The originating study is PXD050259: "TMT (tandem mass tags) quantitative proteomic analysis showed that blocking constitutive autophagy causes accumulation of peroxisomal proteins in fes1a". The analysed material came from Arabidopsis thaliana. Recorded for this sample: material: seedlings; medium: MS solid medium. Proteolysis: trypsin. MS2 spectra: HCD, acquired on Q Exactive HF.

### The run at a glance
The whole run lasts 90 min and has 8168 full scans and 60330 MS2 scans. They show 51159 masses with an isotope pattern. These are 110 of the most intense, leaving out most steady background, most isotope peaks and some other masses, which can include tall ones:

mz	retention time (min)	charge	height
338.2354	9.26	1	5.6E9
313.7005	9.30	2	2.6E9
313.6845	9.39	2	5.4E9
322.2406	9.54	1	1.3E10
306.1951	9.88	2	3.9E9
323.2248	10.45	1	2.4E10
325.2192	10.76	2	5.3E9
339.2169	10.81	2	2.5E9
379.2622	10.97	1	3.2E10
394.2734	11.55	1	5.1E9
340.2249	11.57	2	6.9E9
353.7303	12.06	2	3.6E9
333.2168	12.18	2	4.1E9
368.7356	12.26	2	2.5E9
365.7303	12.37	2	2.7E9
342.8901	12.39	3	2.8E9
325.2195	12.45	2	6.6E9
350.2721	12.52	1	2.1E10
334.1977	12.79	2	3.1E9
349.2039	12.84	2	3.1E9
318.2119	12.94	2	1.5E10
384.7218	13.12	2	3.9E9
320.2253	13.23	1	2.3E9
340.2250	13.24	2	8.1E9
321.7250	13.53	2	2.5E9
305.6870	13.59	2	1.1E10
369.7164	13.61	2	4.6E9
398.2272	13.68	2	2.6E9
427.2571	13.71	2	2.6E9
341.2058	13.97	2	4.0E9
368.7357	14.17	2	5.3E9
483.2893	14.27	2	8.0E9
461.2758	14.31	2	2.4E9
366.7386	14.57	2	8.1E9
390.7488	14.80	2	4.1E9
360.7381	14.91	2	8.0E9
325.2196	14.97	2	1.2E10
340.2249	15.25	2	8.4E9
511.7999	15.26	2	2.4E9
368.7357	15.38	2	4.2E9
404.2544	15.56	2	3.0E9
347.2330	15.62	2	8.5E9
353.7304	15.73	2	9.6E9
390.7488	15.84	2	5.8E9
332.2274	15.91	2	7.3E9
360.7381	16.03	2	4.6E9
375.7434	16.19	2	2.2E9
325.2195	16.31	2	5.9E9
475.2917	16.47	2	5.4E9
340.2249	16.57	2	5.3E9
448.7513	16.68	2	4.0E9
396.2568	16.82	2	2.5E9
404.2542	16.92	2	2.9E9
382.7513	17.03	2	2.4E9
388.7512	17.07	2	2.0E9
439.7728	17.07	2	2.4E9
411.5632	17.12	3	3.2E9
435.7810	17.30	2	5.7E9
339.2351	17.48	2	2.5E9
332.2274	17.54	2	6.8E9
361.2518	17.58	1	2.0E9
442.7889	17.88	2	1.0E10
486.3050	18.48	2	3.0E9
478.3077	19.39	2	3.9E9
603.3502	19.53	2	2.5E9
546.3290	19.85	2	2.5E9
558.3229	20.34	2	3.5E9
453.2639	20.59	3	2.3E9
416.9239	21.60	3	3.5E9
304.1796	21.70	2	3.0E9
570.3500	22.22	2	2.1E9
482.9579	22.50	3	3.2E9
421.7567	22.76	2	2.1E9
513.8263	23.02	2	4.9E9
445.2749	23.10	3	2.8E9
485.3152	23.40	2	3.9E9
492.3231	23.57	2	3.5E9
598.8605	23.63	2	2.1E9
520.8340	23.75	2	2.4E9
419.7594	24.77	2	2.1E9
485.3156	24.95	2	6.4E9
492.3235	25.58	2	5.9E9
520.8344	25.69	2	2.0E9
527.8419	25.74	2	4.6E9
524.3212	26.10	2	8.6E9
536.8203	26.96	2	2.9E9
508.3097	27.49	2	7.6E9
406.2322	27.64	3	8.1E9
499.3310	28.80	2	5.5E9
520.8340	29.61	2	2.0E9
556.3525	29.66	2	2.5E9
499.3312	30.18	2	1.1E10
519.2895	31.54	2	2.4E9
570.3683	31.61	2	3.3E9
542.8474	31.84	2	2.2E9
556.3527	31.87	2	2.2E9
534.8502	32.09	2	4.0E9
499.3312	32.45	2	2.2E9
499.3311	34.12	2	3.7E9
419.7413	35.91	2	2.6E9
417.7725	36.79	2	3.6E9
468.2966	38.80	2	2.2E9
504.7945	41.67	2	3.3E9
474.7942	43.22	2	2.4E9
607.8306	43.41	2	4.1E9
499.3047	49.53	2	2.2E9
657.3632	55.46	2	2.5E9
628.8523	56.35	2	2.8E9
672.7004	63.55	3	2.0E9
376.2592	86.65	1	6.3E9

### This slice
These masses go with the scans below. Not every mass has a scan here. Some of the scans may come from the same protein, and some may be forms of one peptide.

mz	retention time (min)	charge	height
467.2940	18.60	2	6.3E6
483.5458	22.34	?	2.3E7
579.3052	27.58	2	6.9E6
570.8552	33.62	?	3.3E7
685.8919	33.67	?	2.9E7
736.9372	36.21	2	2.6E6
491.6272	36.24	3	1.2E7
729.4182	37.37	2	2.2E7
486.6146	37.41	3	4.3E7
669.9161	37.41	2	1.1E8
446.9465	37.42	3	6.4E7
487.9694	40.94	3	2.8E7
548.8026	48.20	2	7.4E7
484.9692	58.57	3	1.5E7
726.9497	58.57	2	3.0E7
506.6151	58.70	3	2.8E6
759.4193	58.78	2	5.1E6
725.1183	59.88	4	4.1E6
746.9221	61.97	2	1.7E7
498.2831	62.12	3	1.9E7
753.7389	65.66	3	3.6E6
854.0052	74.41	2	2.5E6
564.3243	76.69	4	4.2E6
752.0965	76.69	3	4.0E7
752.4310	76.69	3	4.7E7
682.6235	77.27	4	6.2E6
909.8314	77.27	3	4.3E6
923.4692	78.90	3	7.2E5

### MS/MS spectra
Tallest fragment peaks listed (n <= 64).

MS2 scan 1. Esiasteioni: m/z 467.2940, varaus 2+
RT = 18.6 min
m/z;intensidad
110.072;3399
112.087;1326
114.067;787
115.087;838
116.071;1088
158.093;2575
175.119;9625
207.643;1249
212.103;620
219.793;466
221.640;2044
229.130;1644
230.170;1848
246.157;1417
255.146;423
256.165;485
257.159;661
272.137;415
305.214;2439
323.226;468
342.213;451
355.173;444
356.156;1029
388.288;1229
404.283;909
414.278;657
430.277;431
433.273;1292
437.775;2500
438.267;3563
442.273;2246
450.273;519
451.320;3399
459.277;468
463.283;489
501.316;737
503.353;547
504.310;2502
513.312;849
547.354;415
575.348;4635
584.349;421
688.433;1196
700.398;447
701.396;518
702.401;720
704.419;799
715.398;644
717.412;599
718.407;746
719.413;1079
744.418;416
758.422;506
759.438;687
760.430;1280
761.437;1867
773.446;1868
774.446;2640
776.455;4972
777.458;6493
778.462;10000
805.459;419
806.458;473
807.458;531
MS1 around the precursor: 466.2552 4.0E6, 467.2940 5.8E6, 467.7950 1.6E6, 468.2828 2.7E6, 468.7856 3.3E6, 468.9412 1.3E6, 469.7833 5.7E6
Identified fragments: y1 +R at 175.119 | y2 +A at 246.157 | y4 +AL at 430.277 | y5 +A at 501.316 | b2 +[TMTpro]-GA at 433.273 | b3 +A at 504.310 | b4 +A at 575.348 | b5 +L at 688.433 | y1-NH3 at 158.093 | y2-NH3 at 229.130 | y3-NH3 at 342.213 | a4 at 547.354 | int. AAL at 256.165 | R-NH3 immonium at 112.087 | tag ion at 305.214
Assignment: [TMTpro]-GAAALAR, 95%
Protein: hypothetical protein (AT9943_LOCUS15448, A0A7G2EWV0) (or a close relative)

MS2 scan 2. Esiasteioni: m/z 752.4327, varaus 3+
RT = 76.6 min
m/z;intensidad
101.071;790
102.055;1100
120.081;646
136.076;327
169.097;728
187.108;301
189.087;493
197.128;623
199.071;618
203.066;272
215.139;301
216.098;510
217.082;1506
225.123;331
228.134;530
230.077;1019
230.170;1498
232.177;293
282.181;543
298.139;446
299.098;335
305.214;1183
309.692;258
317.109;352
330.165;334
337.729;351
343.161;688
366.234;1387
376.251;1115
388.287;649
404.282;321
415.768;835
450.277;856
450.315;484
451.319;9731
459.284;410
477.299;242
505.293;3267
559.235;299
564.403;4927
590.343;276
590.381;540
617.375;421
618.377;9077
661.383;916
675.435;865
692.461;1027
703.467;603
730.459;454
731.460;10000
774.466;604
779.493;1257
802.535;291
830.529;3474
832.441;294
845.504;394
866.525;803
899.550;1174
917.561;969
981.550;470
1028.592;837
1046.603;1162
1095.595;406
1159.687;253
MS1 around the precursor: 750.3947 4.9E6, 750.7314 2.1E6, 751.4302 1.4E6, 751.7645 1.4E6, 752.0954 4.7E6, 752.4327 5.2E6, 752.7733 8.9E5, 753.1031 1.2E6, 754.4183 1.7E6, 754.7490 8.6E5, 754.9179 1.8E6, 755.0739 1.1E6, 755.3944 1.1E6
Identified fragments: y1 +K[TMTpro] at 451.319 | y2 +L at 564.403 | y3 +Q at 692.461 | y4 +S at 779.493 | y5 +S at 866.525 | y6 +D at 981.550 | y7 +N at 1095.595 | b1 +[TMTpro]-A at 376.251 | b2 +E at 505.293 | b3 +L at 618.377 | b4 +L at 731.460 | b5 +V at 830.529 | b6 +S at 917.561 | b7 +E at 1046.603 | b8 +L at 1159.687 | y3-NH3 at 675.435 | b6-H2O at 899.550 | b7-H2O at 1028.592 | a2 at 477.299 | a3 at 590.381 | a4 at 703.467 | a5 at 802.535 | int. VS-H2O at 169.097 | int. VS at 187.108 | int. SE-CO at 189.087 | int. SE-H2O at 199.071 | int. DS at 203.066 | int. SQ at 216.098 | int. SE at 217.082 | int. LN at 228.134 | int. ND at 230.077 | int. NDS-H2O at 299.098 | int. NDS at 317.109 | int. SEL at 330.165 | int. LND at 343.161 | Q immonium at 101.071 | E immonium at 102.055 | tag ion at 305.214
Assignment: [TMTpro]-AELLVSELNDSSQLK[TMTpro] via the M+1 peak, 99%
Protein: hypothetical protein (AT9943_LOCUS15448, A0A7G2EWV0)

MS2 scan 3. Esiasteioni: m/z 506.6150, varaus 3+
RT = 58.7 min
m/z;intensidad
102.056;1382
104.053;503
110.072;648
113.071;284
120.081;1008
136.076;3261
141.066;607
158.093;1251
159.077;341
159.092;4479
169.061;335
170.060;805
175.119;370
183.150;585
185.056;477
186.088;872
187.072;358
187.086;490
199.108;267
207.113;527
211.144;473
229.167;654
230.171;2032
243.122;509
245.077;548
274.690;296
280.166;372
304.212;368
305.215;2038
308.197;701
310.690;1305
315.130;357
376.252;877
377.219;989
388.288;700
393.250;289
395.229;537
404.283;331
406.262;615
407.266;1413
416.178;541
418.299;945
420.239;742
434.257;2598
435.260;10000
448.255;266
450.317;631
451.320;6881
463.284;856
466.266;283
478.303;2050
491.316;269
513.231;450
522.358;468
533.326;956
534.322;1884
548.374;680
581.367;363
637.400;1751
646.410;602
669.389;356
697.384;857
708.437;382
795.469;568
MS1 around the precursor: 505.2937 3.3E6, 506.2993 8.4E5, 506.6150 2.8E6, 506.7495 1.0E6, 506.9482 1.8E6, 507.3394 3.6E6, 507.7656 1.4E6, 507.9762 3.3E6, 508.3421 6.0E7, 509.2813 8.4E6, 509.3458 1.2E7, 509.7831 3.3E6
Identified fragments: y1 +K[TMTpro] at 451.320 | y2 +W at 637.400 | y3 +A at 708.437 | y4 +S at 795.469 | b2 +NA at 186.088 | b3 +E at 315.130 | b4 +T at 416.178 | b5 +P at 513.231 | y2-NH3 2+ at 310.690 | b2-NH3 at 169.061 | a2 at 158.093 | int. PPL at 308.197 | int. PPLS at 395.229 | int. PPLSA at 466.266 | E immonium at 102.056 | W immonium at 159.092 | tag ion at 305.215
Assignment: NAETPPLSAWK[TMTpro], 99%
Protein: Probable aldo-keto reductase 4 (At1g60710, Q93ZN2)

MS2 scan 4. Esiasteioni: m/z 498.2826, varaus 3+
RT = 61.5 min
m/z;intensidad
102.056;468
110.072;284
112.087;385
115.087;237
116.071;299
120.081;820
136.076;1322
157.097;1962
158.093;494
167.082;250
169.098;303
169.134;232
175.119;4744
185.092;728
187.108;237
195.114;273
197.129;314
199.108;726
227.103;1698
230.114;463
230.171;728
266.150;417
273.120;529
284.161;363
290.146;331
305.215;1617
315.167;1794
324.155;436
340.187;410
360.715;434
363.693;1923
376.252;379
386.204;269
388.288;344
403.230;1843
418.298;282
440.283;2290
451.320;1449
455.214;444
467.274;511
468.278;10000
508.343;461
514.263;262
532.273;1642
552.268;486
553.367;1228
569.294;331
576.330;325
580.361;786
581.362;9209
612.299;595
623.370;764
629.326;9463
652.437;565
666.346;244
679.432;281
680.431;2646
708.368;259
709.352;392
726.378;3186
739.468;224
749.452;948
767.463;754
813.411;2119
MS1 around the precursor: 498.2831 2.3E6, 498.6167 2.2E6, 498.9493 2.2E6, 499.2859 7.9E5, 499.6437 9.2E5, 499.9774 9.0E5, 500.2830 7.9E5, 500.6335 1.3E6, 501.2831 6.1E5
Identified fragments: y1 +R at 175.119 | y2 +D at 290.146 | y3 +I at 403.230 | y4 +E at 532.273 | y5 +P at 629.326 | y5 2+ at 315.167 | y6 +P at 726.378 | y6 2+ at 363.693 | y7 +S at 813.411 | b1 +[TMTpro]-Y at 468.278 | b2 +L at 581.362 | b3 +V at 680.431 | b4 +S at 767.463 | y1-NH3 at 158.093 | y2-NH3 at 273.120 | y3-NH3 at 386.204 | y4-H2O at 514.263 | y5-NH3 at 612.299 | y6-H2O at 708.368 | y6-NH3 at 709.352 | b4-H2O at 749.452 | a1 at 440.283 | a2 at 553.367 | a3 at 652.437 | a4 at 739.468 | int. SP-CO at 157.097 | int. SP-H2O at 167.082 | int. VS-H2O at 169.098 | int. SP at 185.092 | int. VS at 187.108 | int. PP at 195.114 | int. PE-CO at 199.108 | int. PE at 227.103 | int. VSP-H2O at 266.150 | int. VSP at 284.161 | int. PPE at 324.155 | int. PEI at 340.187 | int. PEID at 455.214 | int. PPEID at 552.268 | E immonium at 102.056 | R-NH3 immonium at 112.087 | Y immonium at 136.076 | tag ion at 305.215
Assignment: [TMTpro]-YLVSPPEIDR, 99%
Protein: 2,3-bisphosphoglycerate-independent phosphoglycerate mutase 1 (PGM1, O04499)

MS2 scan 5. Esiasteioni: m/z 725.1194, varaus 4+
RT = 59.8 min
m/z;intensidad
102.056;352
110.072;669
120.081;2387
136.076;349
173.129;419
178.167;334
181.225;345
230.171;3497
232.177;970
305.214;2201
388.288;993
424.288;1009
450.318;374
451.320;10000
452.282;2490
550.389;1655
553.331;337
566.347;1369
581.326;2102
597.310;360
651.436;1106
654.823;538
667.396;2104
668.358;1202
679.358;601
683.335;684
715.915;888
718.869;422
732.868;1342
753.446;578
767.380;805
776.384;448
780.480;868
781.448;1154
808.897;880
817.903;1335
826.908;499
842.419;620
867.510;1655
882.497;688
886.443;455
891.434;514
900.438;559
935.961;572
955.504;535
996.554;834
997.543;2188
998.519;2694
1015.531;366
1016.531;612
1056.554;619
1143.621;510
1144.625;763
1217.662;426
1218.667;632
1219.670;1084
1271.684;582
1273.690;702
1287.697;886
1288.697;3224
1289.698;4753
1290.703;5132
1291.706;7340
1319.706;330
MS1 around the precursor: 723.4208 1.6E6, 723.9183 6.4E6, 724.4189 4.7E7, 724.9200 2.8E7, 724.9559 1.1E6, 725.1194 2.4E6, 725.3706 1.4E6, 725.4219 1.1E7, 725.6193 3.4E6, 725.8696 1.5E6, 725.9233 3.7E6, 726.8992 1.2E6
Identified fragments: y1 +K[TMTpro] at 451.320 | y2 +V at 550.389 | y3 +T at 651.436 | y4 +E at 780.480 | y5 +S at 867.510 | b4 at 679.358 | b5 +Y at 842.419 | b6 +L at 955.504 | b7 +T at 1056.554 | b8 2+ +H at 597.310 | b9 2+ +N[Deamidated] at 654.823 | b10 2+ +G at 683.335 | b11 2+ +V at 732.868 | b12 2+ +S at 776.384 | b13 2+ +T at 826.908 | b14 2+ +F at 900.438 | b15 2+ +A at 935.961 | b12-H2O 2+ at 767.380 | b13-H2O 2+ at 817.903 | b14-H2O 2+ at 891.434 | E immonium at 102.056 | H immonium at 110.072 | F immonium at 120.081 | Y immonium at 136.076 | tag ion at 305.214
Assignment: [TMTpro]-TSGEYLTHN[Deamidated]GVSTFAC[Carbamidomethyl]SETVK[TMTpro], 98%
Protein: 2,3-bisphosphoglycerate-independent phosphoglycerate mutase 1 (PGM1, O04499)

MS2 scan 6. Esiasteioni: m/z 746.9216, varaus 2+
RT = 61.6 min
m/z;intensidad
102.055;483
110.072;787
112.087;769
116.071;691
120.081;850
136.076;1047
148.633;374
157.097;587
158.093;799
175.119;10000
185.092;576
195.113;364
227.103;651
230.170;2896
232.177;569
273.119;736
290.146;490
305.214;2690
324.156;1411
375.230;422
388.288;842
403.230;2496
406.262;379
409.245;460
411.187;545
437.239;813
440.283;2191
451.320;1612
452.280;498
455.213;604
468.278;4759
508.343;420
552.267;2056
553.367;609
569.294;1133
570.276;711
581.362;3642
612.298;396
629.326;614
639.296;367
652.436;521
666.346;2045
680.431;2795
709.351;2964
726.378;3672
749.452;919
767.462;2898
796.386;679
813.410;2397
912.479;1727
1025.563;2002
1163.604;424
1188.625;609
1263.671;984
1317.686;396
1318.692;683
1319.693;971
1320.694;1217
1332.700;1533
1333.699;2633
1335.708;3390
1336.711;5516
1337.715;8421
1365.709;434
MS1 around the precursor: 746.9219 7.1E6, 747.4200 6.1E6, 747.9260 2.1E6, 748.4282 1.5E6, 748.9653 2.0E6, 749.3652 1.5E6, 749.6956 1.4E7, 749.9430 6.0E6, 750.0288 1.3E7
Same neutral mass as scan 4, at another charge and at about the same time. Recurring here: scan 4's b3, b4, y1, y2, y3, y5, y6 and y7.
Identified fragments: y1 +R at 175.119 | y2 +D at 290.146 | y3 +I at 403.230 | y5 +PE at 629.326 | y6 +P at 726.378 | y7 +S at 813.410 | y8 +V at 912.479 | y9 +L at 1025.563 | b1 +[TMTpro]-Y at 468.278 | b2 +L at 581.362 | b3 +V at 680.431 | b4 +S at 767.462 | y1-NH3 at 158.093 | y2-NH3 at 273.119 | y5-NH3 at 612.298 | y6-NH3 at 709.351 | y7-NH3 at 796.386 | b4-H2O at 749.452 | a1 at 440.283 | a2 at 553.367 | a3 at 652.436 | int. SP-CO at 157.097 | int. SP at 185.092 | int. PP at 195.113 | int. PE at 227.103 | int. PPE at 324.156 | int. SPPE at 411.187 | int. PPEI at 437.239 | int. PEID at 455.213 | int. PPEID at 552.267 | E immonium at 102.055 | R-NH3 immonium at 112.087 | Y immonium at 136.076 | tag ion at 305.214
Assignment: [TMTpro]-YLVSPPEIDR, 99%
Protein: 2,3-bisphosphoglycerate-independent phosphoglycerate mutase 1 (PGM1, O04499)

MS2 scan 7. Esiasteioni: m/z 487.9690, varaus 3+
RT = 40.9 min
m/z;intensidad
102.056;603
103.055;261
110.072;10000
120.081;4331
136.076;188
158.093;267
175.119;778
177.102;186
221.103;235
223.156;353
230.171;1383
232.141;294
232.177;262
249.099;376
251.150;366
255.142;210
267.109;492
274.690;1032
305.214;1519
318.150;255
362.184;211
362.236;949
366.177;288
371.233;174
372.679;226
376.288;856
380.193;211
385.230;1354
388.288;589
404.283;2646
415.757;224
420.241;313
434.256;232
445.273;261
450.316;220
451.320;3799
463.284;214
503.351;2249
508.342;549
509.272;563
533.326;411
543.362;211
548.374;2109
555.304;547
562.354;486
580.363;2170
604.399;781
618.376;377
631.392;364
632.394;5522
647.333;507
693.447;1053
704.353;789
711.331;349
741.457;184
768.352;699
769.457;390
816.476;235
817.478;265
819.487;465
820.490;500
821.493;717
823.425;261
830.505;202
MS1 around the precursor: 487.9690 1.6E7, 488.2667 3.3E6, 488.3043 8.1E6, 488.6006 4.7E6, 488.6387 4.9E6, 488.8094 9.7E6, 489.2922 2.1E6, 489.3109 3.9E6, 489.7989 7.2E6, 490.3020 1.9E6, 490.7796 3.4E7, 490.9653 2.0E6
Identified fragments: y1 +K[TMTpro] at 451.320 | y2 +E at 580.363 | y3 +L at 693.447 | y4 +H at 830.505 | y4 2+ at 415.757 | b1 +[TMTpro]-V at 404.283 | b2 +V at 503.351 | b3 +E at 632.394 | b4 +H at 769.457 | b4 2+ at 385.230 | y2-H2O at 562.354 | a1 at 376.288 | a3 at 604.399 | a4 at 741.457 | int. HL-CO at 223.156 | int. EH-H2O at 249.099 | int. HL at 251.150 | int. EH at 267.109 | int. EHL-H2O at 362.184 | int. VEH at 366.177 | int. EHL at 380.193 | E immonium at 102.056 | H immonium at 110.072 | tag ion at 305.214
Assignment: [TMTpro]-VVEHLEK[TMTpro], 99%
Protein: Probable nicotianamine synthase 4 (NAS4, Q9C7X5)

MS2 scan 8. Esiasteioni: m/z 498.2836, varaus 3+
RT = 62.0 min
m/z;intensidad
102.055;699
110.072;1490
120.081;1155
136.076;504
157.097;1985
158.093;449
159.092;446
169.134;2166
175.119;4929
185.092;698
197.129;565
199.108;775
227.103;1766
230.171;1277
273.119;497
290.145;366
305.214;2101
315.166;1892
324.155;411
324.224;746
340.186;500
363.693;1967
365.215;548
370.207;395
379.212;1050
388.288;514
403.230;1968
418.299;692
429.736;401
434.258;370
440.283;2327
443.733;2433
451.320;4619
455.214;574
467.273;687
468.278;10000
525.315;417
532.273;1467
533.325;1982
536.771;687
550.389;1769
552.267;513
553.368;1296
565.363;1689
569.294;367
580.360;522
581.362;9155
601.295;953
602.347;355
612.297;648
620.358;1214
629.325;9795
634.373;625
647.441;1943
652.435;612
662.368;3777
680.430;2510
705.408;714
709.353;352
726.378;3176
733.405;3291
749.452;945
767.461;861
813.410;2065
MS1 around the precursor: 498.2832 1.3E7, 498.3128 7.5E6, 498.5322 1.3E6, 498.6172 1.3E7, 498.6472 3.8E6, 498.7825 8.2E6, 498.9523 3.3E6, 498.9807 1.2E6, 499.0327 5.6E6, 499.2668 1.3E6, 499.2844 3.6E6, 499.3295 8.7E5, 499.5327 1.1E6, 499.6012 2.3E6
The same neutral mass as scan 6, at another charge and at about the same time. Shared peaks include scan 6's b3, b4, y1, y2, y3, y5, y6 and y7.
Identified fragments: y1 +R at 175.119 | y2 +D at 290.145 | y3 +I at 403.230 | y4 +E at 532.273 | y5 +P at 629.325 | y5 2+ at 315.166 | y6 +P at 726.378 | y6 2+ at 363.693 | y7 +S at 813.410 | b1 +[TMTpro]-Y at 468.278 | b2 +L at 581.362 | b3 +V at 680.430 | b4 +S at 767.461 | y1-NH3 at 158.093 | y2-NH3 at 273.119 | y5-NH3 at 612.297 | y6-NH3 at 709.353 | b4-H2O at 749.452 | a1 at 440.283 | a2 at 553.368 | a3 at 652.435 | int. SP-CO at 157.097 | int. SP at 185.092 | int. PE-CO at 199.108 | int. PE at 227.103 | int. PPE at 324.155 | int. PEI at 340.186 | int. PEID at 455.214 | int. PPEID at 552.267 | E immonium at 102.055 | Y immonium at 136.076 | tag ion at 305.214
Assignment: [TMTpro]-YLVSPPEIDR, 99%
Protein: 2,3-bisphosphoglycerate-independent phosphoglycerate mutase 1 (PGM1, O04499)

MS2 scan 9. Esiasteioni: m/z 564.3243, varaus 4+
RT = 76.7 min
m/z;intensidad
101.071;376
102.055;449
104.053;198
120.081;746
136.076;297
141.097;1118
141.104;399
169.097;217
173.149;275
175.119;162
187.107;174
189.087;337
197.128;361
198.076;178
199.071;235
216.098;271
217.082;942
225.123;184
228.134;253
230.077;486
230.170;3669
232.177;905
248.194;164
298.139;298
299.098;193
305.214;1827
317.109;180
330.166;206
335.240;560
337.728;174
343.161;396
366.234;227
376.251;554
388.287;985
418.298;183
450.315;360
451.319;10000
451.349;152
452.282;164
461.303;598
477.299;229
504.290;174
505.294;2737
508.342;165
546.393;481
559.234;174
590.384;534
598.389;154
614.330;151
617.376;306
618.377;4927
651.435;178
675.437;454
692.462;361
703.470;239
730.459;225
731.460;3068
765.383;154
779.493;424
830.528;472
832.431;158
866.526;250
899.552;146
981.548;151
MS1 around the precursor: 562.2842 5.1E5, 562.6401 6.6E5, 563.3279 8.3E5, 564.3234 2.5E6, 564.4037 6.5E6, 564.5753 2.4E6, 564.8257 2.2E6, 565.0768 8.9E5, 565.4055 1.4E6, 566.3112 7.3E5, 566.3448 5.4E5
Identified fragments: y1 +K[TMTpro] at 451.319 | y3 +QL at 692.462 | y4 +S at 779.493 | y5 +S at 866.526 | y6 +D at 981.548 | b1 +[TMTpro]-A at 376.251 | b2 +E at 505.294 | b3 +L at 618.377 | b4 +L at 731.460 | b5 +V at 830.528 | y2-H2O at 546.393 | y3-NH3 at 675.437 | b6-H2O at 899.552 | a2 at 477.299 | a3 at 590.384 | a4 at 703.470 | int. VS-H2O at 169.097 | int. VS at 187.107 | int. SE-CO at 189.087 | int. SE-H2O at 199.071 | int. SQ at 216.098 | int. SE at 217.082 | int. LN at 228.134 | int. ND at 230.077 | int. NDS-H2O at 299.098 | int. NDS at 317.109 | int. SEL at 330.166 | int. LND at 343.161 | Q immonium at 101.071 | E immonium at 102.055 | tag ion at 305.214
Assignment: [TMTpro]-AELLVSELNDSSQLK[TMTpro], 99%
Protein: hypothetical protein (AT9943_LOCUS15448, A0A7G2EWV0)

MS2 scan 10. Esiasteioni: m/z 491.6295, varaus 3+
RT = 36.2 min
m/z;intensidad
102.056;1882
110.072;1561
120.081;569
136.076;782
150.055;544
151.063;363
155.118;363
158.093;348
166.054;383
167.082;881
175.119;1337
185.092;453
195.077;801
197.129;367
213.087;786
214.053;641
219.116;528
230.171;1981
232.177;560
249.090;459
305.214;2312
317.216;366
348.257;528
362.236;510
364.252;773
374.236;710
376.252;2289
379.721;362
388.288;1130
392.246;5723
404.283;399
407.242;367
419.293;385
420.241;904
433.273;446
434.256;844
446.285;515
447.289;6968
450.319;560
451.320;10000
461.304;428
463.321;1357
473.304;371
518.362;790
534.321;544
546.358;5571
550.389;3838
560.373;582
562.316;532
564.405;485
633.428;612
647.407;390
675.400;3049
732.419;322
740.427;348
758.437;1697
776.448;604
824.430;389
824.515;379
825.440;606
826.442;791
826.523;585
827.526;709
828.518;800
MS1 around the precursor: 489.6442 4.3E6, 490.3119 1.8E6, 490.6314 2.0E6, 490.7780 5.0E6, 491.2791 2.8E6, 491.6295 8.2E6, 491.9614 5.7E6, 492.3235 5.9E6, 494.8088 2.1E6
Identified fragments: y1 +K[TMTpro] at 451.320 | y2 +V at 550.389 | b1 +[TMTpro]-A at 376.252 | b2 +A at 447.289 | b3 +V at 546.358 | b4 +E at 675.400 | b5 +T at 776.448 | y3-CH4SO at 633.428 | b5-H2O at 758.437 | a1 at 348.257 | a2 at 419.293 | a3 at 518.362 | a4 at 647.407 | int. TM[Oxidation] at 249.090 | E immonium at 102.056 | tag ion at 305.214
Assignment: [TMTpro]-AAVETM[Oxidation]VK[TMTpro], 90%
Protein: hypothetical protein (AT9943_LOCUS15448, A0A7G2EWV0)

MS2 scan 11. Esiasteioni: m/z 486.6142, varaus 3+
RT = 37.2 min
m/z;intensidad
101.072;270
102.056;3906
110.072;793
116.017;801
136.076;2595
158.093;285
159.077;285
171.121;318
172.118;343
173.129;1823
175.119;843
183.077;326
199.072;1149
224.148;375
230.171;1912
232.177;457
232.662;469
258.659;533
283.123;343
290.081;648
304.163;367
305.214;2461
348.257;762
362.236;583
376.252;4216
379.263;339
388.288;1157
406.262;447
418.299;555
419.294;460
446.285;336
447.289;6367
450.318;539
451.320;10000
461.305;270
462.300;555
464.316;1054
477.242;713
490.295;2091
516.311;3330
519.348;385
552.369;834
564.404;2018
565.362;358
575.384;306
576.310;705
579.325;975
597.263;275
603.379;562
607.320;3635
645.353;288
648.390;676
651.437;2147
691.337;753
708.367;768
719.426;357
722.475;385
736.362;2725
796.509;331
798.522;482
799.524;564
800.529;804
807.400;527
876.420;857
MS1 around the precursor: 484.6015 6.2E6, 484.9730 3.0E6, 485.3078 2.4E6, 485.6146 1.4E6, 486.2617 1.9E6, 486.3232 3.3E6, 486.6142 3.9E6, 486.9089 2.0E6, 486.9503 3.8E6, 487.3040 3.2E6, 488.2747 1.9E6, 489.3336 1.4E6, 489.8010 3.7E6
Identified fragments: y1 +K[TMTpro] at 451.320 | y2 +L at 564.404 | y3 +S at 651.437 | y4 +A at 722.475 | b1 +[TMTpro]-A at 376.252 | b2 +A at 447.289 | b3 +C[Carbamidomethyl] at 607.320 | b4 +E at 736.362 | b5 +A at 807.400 | b6-H2O at 876.420 | a1 at 348.257 | a2 at 419.294 | a3 at 579.325 | a4 at 708.367 | int. AS at 159.077 | int. C[Carbamidomethyl]E at 290.081 | E immonium at 102.056 | tag ion at 305.214
Assignment: [TMTpro]-AAC[Carbamidomethyl]EASLK[TMTpro], 99%
Protein: Probable aldo-keto reductase 4 (At1g60710, Q93ZN2) (or a close relative)

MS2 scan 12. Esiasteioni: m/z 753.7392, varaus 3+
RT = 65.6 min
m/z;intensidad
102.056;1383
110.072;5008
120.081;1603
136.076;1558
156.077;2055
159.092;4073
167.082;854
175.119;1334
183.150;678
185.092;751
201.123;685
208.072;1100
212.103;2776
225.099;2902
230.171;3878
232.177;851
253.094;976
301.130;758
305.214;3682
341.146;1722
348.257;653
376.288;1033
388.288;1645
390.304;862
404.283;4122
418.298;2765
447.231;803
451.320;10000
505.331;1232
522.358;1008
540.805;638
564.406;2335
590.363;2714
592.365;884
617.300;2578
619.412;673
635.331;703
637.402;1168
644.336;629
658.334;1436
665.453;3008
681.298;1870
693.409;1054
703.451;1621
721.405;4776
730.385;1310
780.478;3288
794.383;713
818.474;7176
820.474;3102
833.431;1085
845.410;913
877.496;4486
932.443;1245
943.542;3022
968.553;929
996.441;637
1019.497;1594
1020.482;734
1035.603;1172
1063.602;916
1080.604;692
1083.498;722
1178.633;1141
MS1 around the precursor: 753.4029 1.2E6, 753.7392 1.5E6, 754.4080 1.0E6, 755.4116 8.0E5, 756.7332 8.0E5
Identified fragments: y1 +K[TMTpro] at 451.320 | y2 +I at 564.406 | y3 +T at 665.453 | y4 +D at 780.478 | y5 +Y at 943.542 | y6 +H at 1080.604 | y6 2+ at 540.805 | b1 +[TMTpro]-L at 418.298 | b2 +S at 505.331 | b3 +S at 592.365 | b4 +E at 721.405 | b5 +V at 820.474 | b6 +G at 877.496 | b9 2+ +WN[Deamidated]H at 658.334 | a1 at 390.304 | a4 at 693.409 | int. N[Deamidated]H-CO at 225.099 | int. N[Deamidated]H at 253.094 | int. HY at 301.130 | E immonium at 102.056 | H immonium at 110.072 | Y immonium at 136.076 | W immonium at 159.092 | tag ion at 305.214
Assignment: [TMTpro]-LSSEVGWN[Deamidated]HYDTIK[TMTpro] via the M+1 peak, 85%; [TMTpro]-LSSEVGWNHYDTIK[TMTpro] via the M+2 peak, 5%
Protein: hypothetical protein (AT9943_LOCUS15448, A0A7G2EWV0) (or a close relative)

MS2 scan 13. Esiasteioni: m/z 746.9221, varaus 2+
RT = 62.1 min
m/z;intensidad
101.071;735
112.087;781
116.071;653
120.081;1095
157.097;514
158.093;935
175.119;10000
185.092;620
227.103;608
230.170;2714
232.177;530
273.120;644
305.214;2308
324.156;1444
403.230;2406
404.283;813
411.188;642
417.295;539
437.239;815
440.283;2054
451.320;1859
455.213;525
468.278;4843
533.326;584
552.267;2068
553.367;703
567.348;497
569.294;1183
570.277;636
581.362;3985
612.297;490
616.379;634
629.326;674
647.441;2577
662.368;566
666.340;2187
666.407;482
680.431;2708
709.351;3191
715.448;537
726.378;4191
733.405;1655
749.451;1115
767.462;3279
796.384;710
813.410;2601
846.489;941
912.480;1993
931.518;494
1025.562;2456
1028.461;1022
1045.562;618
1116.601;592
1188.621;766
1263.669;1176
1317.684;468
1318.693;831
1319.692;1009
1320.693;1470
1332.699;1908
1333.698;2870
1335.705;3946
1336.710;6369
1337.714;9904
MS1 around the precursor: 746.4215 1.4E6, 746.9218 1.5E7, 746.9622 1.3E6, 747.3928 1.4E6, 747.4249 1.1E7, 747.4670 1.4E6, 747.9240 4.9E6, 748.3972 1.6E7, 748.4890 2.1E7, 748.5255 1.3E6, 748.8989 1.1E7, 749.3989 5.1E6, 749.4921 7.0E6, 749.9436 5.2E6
Same neutral mass as scan 8, in a different charge state and at about the same time. Recurring here: that scan's b2, b3, b4, y1, y3, y5, y6 and y7.
Identified fragments: y1 +R at 175.119 | y3 +ID at 403.230 | y5 +PE at 629.326 | y6 +P at 726.378 | y7 +S at 813.410 | y8 +V at 912.480 | y9 +L at 1025.562 | b1 +[TMTpro]-Y at 468.278 | b2 +L at 581.362 | b3 +V at 680.431 | b4 +S at 767.462 | y1-NH3 at 158.093 | y2-NH3 at 273.120 | y5-NH3 at 612.297 | y6-NH3 at 709.351 | y7-NH3 at 796.384 | b4-H2O at 749.451 | a1 at 440.283 | a2 at 553.367 | int. SP-CO at 157.097 | int. SP at 185.092 | int. PE at 227.103 | int. PPE at 324.156 | int. SPPE at 411.188 | int. PPEI at 437.239 | int. PEID at 455.213 | int. PPEID at 552.267 | R-NH3 immonium at 112.087 | tag ion at 305.214
Assignment: [TMTpro]-YLVSPPEIDR, 99%
Protein: 2,3-bisphosphoglycerate-independent phosphoglycerate mutase 1 (PGM1, O04499)
Probable second peptide in the scan: [TMTpro]-LDEAIPVK[TMTpro] [z=2] - y1 at 451.320 | b2 at 533.326 | y3 at 647.441 | b3 at 662.368 | b4 at 733.405 | b5 at 846.489

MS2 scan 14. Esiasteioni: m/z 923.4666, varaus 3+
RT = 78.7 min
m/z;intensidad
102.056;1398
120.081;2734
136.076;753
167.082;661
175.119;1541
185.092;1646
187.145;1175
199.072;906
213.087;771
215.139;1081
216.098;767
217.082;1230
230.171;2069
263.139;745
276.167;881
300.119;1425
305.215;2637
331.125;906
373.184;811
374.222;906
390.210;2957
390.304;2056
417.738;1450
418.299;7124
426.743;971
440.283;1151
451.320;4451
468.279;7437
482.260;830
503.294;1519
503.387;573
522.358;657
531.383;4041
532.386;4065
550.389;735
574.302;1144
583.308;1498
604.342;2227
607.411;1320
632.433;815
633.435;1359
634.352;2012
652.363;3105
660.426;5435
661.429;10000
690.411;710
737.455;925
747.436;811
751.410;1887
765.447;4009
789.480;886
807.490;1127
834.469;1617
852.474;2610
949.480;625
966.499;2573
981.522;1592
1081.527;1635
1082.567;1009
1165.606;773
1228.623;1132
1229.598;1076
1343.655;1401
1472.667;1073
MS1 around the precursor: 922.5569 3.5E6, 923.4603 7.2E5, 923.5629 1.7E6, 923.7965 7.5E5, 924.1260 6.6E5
Identified fragments: y1 +R at 175.119 | y2 +T at 276.167 | y3 +N at 390.210 | y4 +I at 503.294 | y5 +T at 604.342 | y6 +F at 751.410 | y8 +NT at 966.499 | y9 +D at 1081.527 | y12 +EDF at 1472.667 | b1 +[TMTpro]-Y at 468.279 | b3 +PS at 652.363 | b4 +L at 765.447 | b5 +S at 852.474 | b6 +E at 981.522 | b7 +T at 1082.567 | y3-NH3 at 373.184 | y8-NH3 at 949.480 | b3-H2O at 634.352 | b4-H2O at 747.436 | b5-H2O at 834.469 | b8-H2O at 1165.606 | a1 at 440.283 | a4 at 737.455 | int. DNT at 331.125 | E immonium at 102.056 | F immonium at 120.081 | Y immonium at 136.076 | tag ion at 305.215
Assignment: [TMTpro]-YPSLSETTLEDFDNTFTINTR, 90%
Protein: hypothetical protein (AT9943_LOCUS15448, A0A7G2EWV0)

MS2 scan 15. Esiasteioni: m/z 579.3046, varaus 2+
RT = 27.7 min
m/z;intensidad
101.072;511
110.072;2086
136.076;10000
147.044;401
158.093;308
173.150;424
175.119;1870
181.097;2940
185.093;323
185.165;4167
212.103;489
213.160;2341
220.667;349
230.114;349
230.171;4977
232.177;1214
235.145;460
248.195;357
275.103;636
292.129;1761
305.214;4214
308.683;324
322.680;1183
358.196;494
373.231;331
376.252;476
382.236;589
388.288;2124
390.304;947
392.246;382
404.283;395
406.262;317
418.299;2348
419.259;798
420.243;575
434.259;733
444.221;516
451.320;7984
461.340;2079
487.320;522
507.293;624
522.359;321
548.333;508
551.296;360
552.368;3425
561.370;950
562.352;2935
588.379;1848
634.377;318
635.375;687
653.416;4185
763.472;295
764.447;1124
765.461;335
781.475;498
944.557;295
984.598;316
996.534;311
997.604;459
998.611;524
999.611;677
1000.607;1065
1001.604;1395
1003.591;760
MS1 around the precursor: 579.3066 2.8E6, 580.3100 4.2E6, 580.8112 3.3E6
Identified fragments: -
Assignment: no confident match

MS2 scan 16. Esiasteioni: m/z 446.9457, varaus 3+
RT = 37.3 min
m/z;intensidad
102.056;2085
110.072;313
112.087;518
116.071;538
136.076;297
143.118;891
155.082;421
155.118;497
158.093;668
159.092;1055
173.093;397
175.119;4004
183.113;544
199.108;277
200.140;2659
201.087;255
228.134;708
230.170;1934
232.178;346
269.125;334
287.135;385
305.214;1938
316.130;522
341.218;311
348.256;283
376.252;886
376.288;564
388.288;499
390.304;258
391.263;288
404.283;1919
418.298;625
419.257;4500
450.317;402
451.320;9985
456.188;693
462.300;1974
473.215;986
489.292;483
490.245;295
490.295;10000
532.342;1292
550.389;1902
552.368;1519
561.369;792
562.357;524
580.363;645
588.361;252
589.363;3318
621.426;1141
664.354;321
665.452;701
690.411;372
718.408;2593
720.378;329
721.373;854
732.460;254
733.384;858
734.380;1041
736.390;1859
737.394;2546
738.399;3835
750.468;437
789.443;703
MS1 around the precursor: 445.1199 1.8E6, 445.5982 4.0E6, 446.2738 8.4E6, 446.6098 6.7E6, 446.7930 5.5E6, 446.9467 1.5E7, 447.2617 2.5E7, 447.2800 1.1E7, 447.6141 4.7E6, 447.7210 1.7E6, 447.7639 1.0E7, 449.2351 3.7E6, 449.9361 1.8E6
Identified fragments: y1 +K[TMTpro] at 451.320 | y2 +V at 550.389 | y3 +A at 621.426 | y4 +E at 750.468 | b1 +[TMTpro]-N at 419.257 | b2 +A at 490.295 | b3 +V at 589.363 | b4 +E at 718.408 | b5 +A at 789.443 | y4-H2O at 732.460 | a1 at 391.263 | a2 at 462.300 | a3 at 561.369 | a4 at 690.411 | int. EA-CO at 173.093 | int. EA at 201.087 | E immonium at 102.056 | tag ion at 305.214
Assignment: [TMTpro]-NAVEAVK[TMTpro], 99%
Protein: 2,3-bisphosphoglycerate-independent phosphoglycerate mutase 1 (PGM1, O04499)

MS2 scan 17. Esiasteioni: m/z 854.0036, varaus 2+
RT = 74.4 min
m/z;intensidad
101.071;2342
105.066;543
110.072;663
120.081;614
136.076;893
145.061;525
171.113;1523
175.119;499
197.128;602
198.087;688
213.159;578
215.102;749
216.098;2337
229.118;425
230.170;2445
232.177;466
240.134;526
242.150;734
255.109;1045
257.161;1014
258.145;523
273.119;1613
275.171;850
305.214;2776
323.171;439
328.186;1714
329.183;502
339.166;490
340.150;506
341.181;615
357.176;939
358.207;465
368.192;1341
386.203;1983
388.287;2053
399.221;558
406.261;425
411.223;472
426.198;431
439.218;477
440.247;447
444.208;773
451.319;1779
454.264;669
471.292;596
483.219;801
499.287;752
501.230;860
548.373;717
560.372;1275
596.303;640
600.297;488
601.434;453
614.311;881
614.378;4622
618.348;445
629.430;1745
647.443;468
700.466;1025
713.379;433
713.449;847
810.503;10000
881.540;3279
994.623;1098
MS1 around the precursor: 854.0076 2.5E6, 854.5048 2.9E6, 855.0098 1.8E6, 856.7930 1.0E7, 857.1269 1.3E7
Identified fragments: y2 +K[TMTpro]Y at 614.378 | y3 +V at 713.449 | y4 +P at 810.503 | y5 +A at 881.540 | y6 +L at 994.623 | b2 +LG at 171.113 | b3 +S at 258.145 | b4 +Q at 386.203 | b5 +L at 499.287 | b6 +D at 614.311 | b7 +V at 713.379 | b3-H2O at 240.134 | b4-H2O at 368.192 | b6-H2O at 596.303 | a4 at 358.207 | a5 at 471.292 | int. GSQ-H2O at 255.109 | int. GSQ at 273.119 | int. LDV at 328.186 | int. SQL at 329.183 | int. QLD at 357.176 | int. DVLA at 399.221 | int. SQLD at 444.208 | int. PVK[TMTpro] at 629.430 | int. APVK[TMTpro] at 700.466 | Q immonium at 101.071 | Y immonium at 136.076 | tag ion at 305.214
Assignment: LGSQLDVLAPVK[TMTpro]Y, 99%
Protein: hypothetical protein (AT9943_LOCUS15448, A0A7G2EWV0) (or a close relative)

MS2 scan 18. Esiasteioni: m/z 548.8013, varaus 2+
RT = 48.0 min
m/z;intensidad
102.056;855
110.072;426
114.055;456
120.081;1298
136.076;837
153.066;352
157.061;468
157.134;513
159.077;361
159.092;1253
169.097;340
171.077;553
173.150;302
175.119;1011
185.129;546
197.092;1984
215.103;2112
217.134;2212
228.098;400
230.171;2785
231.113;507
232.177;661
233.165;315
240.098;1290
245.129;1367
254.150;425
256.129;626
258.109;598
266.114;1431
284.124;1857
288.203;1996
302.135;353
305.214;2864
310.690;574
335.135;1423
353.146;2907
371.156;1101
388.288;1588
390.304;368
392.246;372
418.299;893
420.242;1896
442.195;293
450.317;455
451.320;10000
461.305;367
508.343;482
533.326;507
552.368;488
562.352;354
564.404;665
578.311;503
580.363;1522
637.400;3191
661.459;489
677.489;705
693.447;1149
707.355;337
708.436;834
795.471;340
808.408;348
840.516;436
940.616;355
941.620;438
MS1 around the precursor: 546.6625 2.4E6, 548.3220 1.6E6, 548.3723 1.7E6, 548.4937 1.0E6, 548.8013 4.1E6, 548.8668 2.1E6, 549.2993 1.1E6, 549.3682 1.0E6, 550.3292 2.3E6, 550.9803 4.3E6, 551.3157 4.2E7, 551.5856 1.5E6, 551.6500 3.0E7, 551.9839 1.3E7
Identified fragments: y1 +K[TMTpro] at 451.320 | y2 +W at 637.400 | y3 +A at 708.436 | y4 +S at 795.471 | b1 +[Acetyl]-A at 114.055 | b2 +T at 215.103 | b3 +S at 302.135 | b2-H2O at 197.092 | b3-H2O at 284.124 | b4-H2O at 371.156 | b5-H2O at 442.195 | W immonium at 159.092 | tag ion at 305.214
Assignment: [Acetyl]-ATSSAWK[TMTpro], 99%
Protein: 2,3-bisphosphoglycerate-independent phosphoglycerate mutase 1 (PGM1, O04499)

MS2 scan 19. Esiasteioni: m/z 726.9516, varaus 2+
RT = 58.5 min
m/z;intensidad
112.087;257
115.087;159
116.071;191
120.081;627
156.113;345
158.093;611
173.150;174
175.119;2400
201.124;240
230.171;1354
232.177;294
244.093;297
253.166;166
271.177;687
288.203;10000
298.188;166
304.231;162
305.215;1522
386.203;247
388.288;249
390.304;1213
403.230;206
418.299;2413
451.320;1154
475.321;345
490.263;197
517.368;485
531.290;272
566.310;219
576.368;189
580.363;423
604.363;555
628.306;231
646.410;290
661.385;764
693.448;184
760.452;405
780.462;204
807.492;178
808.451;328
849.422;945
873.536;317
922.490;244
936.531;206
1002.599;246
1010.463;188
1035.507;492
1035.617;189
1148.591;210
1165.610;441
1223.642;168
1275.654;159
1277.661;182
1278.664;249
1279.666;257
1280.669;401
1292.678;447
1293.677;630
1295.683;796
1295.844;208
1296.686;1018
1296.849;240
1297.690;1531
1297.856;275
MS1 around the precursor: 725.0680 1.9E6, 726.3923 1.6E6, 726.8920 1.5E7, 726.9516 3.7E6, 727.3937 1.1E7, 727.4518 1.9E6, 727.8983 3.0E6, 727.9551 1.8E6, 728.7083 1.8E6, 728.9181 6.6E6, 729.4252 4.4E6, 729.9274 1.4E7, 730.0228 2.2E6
Identified fragments: y1 +K[TMTpro] at 451.320 | y2 +E at 580.363 | y3 +L at 693.448 | y4 +N at 807.492 | y5 +E at 936.531 | b1 +[TMTpro]-L at 418.299 | b2 +V at 517.368 | b3 +E at 646.410 | b4 +N at 760.452 | b5 +L at 873.536 | a1 at 390.304 | tag ion at 305.215
Assignment: [TMTpro]-LVENLEK[TMTpro], 90%
Protein: Probable aldo-keto reductase 4 (At1g60710, Q93ZN2)
Probable second peptide in the scan: [TMTpro]-LGEGFNGADLR [z=2] - y1 at 175.119 | y2 at 288.203 | y3 at 403.230 | b2 at 475.321 | y5 at 531.290 | b3 at 604.363 | b4 at 661.385 | b5 at 808.451 | y8 at 849.422 | b10 at 1278.664

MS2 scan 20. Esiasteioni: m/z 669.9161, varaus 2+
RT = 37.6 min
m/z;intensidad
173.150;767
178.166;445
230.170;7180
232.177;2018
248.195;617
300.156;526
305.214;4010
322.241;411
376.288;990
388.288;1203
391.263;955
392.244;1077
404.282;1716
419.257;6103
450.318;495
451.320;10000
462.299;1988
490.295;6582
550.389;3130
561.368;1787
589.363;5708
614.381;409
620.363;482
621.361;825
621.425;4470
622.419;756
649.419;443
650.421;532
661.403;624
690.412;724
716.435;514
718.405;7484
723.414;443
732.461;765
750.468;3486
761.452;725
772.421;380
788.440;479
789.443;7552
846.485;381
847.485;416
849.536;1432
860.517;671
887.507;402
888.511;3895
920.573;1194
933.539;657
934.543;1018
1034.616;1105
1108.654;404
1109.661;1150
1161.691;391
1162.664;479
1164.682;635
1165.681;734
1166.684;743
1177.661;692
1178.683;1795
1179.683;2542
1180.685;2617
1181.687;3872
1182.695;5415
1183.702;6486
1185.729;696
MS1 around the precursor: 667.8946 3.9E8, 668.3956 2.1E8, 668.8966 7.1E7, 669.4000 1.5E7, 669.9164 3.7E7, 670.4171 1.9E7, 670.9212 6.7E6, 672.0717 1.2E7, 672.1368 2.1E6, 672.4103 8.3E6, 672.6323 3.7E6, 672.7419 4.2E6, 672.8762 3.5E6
Same neutral mass as scan 16, at another charge and at about the same time. Shared peaks include scan 16's b2, b3, b4, b5, y1, y2, y3 and y4.
Identified fragments: y1 +K[TMTpro] at 451.320 | y2 +V at 550.389 | y3 +A at 621.425 | y4 +E at 750.468 | y5 +V at 849.536 | y6 +A at 920.573 | b1 +[TMTpro]-N at 419.257 | b2 +A at 490.295 | b3 +V at 589.363 | b4 +E at 718.405 | b5 +A at 789.443 | b6 +V at 888.511 | y4-H2O at 732.461 | b5-NH3 at 772.421 | a1 at 391.263 | a2 at 462.299 | a3 at 561.368 | a4 at 690.412 | a5 at 761.452 | a6 at 860.517 | prec-NH3 2+ at 661.403 | int. AVE at 300.156 | tag ion at 305.214
Assignment: [TMTpro]-NAVEAVK[TMTpro], 99%
Protein: 2,3-bisphosphoglycerate-independent phosphoglycerate mutase 1 (PGM1, O04499)

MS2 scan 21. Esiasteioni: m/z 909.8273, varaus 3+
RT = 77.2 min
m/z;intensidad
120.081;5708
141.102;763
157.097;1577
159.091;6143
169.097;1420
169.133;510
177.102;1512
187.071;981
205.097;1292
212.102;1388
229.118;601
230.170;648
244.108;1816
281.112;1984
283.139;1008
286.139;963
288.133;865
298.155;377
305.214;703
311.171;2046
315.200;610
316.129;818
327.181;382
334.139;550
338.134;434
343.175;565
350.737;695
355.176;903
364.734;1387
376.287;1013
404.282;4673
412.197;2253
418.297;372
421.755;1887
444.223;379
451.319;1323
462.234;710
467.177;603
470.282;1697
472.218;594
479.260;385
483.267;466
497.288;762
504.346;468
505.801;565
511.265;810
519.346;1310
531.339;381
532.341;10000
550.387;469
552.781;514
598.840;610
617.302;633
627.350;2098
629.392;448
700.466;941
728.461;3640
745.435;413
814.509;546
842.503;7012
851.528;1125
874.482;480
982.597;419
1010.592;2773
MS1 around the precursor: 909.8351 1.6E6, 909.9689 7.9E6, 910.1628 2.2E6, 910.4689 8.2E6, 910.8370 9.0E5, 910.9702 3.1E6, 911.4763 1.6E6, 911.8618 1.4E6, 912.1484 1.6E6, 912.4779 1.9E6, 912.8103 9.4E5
Identified fragments: y1 +K[TMTpro] at 451.319 | y2 +V at 550.387 | y5 +PGF at 851.528 | b1 +[TMTpro]-L at 418.297 | b2 +T at 519.346 | b4 +PE at 745.435 | b5 +E at 874.482 | F immonium at 120.081 | tag ion at 305.214
Assignment: [TMTpro]-LTPEEM[Oxidation]TELEAIAQPGFVK[TMTpro], 90%
Protein: Probable aldo-keto reductase 4 (At1g60710, Q93ZN2)

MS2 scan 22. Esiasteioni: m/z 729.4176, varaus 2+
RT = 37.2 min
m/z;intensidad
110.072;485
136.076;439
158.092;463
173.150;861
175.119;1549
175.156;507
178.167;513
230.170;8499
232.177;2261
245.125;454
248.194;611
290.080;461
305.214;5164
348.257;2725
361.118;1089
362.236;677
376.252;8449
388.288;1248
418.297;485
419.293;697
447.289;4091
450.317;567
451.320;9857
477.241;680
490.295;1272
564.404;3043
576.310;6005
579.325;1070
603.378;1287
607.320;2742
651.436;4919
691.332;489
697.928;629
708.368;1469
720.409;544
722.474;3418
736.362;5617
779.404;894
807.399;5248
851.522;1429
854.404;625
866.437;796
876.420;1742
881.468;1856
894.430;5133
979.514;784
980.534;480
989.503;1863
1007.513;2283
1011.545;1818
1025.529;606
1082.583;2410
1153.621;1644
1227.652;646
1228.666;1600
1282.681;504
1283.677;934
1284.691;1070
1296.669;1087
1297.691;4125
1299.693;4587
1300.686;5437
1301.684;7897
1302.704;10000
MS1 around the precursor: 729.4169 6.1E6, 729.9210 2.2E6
Same neutral mass as scan 11, in a different charge state and at about the same time. The peaks in common include scan 11's b2, b3, b4, b5, y1, y2, y3 and y4.
Identified fragments: y1 +K[TMTpro] at 451.320 | y2 +L at 564.404 | y3 +S at 651.436 | y4 +A at 722.474 | y5 +E at 851.522 | y6 +C[Carbamidomethyl] at 1011.545 | y7 +A at 1082.583 | b1 +[TMTpro]-A at 376.252 | b2 +A at 447.289 | b3 +C[Carbamidomethyl] at 607.320 | b4 +E at 736.362 | b5 +A at 807.399 | b6 +S at 894.430 | b7 +L at 1007.513 | b6-H2O at 876.420 | b7-H2O at 989.503 | a1 at 348.257 | a2 at 419.293 | a3 at 579.325 | a4 at 708.368 | a5 at 779.404 | a6 at 866.437 | a7 at 979.514 | prec-H2O 2+ at 720.409 | int. C[Carbamidomethyl]E at 290.080 | int. AC[Carbamidomethyl]E at 361.118 | tag ion at 305.214
Assignment: [TMTpro]-AAC[Carbamidomethyl]EASLK[TMTpro], 99%
Protein: Probable aldo-keto reductase 4 (At1g60710, Q93ZN2) (or a close relative)

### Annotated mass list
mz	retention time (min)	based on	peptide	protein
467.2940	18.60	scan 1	[TMTpro]-GAAALAR	hypothetical protein (A0A7G2EWV0) (or a close relative)
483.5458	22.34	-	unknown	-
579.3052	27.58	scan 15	unknown	-
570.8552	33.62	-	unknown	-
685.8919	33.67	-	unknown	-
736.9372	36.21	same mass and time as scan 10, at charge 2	[TMTpro]-AAVETM[Oxidation]VK[TMTpro]	hypothetical protein (A0A7G2EWV0)
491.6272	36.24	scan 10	[TMTpro]-AAVETM[Oxidation]VK[TMTpro]	hypothetical protein (A0A7G2EWV0)
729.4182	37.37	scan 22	[TMTpro]-AAC[Carbamidomethyl]EASLK[TMTpro]	At1g60710 (or a close relative)
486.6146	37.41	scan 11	[TMTpro]-AAC[Carbamidomethyl]EASLK[TMTpro]	At1g60710 (or a close relative)
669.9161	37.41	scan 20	[TMTpro]-NAVEAVK[TMTpro]	PGM1
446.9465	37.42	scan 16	[TMTpro]-NAVEAVK[TMTpro]	PGM1
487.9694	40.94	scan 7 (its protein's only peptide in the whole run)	[TMTpro]-VVEHLEK[TMTpro]	NAS4 (rests on one peptide)
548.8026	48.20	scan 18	[Acetyl]-ATSSAWK[TMTpro]	PGM1
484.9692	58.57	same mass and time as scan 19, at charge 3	[TMTpro]-LVENLEK[TMTpro]	At1g60710
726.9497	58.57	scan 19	[TMTpro]-LVENLEK[TMTpro]	At1g60710
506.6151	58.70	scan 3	NAETPPLSAWK[TMTpro]	At1g60710
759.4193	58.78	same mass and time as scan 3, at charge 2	NAETPPLSAWK[TMTpro]	At1g60710
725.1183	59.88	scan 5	[TMTpro]-TSGEYLTHN[Deamidated]GVSTFAC[Carbamidomethyl]SETVK[TMTpro]	PGM1
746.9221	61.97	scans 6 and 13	[TMTpro]-YLVSPPEIDR	PGM1
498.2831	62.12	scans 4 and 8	[TMTpro]-YLVSPPEIDR	PGM1
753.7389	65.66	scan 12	[TMTpro]-LSSEVGWN[Deamidated]HYDTIK[TMTpro] via the M+1 peak	hypothetical protein (A0A7G2EWV0) (or a close relative)
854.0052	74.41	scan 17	LGSQLDVLAPVK[TMTpro]Y	hypothetical protein (A0A7G2EWV0) (or a close relative)
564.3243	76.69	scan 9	[TMTpro]-AELLVSELNDSSQLK[TMTpro]	hypothetical protein (A0A7G2EWV0)
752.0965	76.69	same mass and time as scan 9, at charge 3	[TMTpro]-AELLVSELNDSSQLK[TMTpro]	hypothetical protein (A0A7G2EWV0)
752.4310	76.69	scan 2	[TMTpro]-AELLVSELNDSSQLK[TMTpro] via the M+1 peak	hypothetical protein (A0A7G2EWV0)
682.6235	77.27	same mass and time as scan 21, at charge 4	[TMTpro]-LTPEEM[Oxidation]TELEAIAQPGFVK[TMTpro]	At1g60710
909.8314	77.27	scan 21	[TMTpro]-LTPEEM[Oxidation]TELEAIAQPGFVK[TMTpro]	At1g60710
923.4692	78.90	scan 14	[TMTpro]-YPSLSETTLEDFDNTFTINTR	hypothetical protein (A0A7G2EWV0)

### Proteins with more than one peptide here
- Scans 1, 2, 9, 10, 12, 14 and 17: 6 peptides of hypothetical protein (AT9943_LOCUS15448, A0A7G2EWV0). These scans cover residues 53-67, 111-131, 175-182, 346-352, 380-393 and 428-440 of its 440 residues. 3 of the peptides could also come from a close relative.
- Scans 3, 11, 19, 21 and 22: 4 peptides of Probable aldo-keto reductase 4 (At1g60710, Q93ZN2). These scans cover residues 110-117, 222-228, 302-320 and 333-343 of its 345 residues. 1 of the peptides could also come from a close relative.
- Scans 4, 5, 6, 8, 13, 16, 18 and 20: 4 peptides of 2,3-bisphosphoglycerate-independent phosphoglycerate mutase 1 (PGM1, O04499). These scans cover residues 2-8, 238-244 and 330-360 of its 557 residues.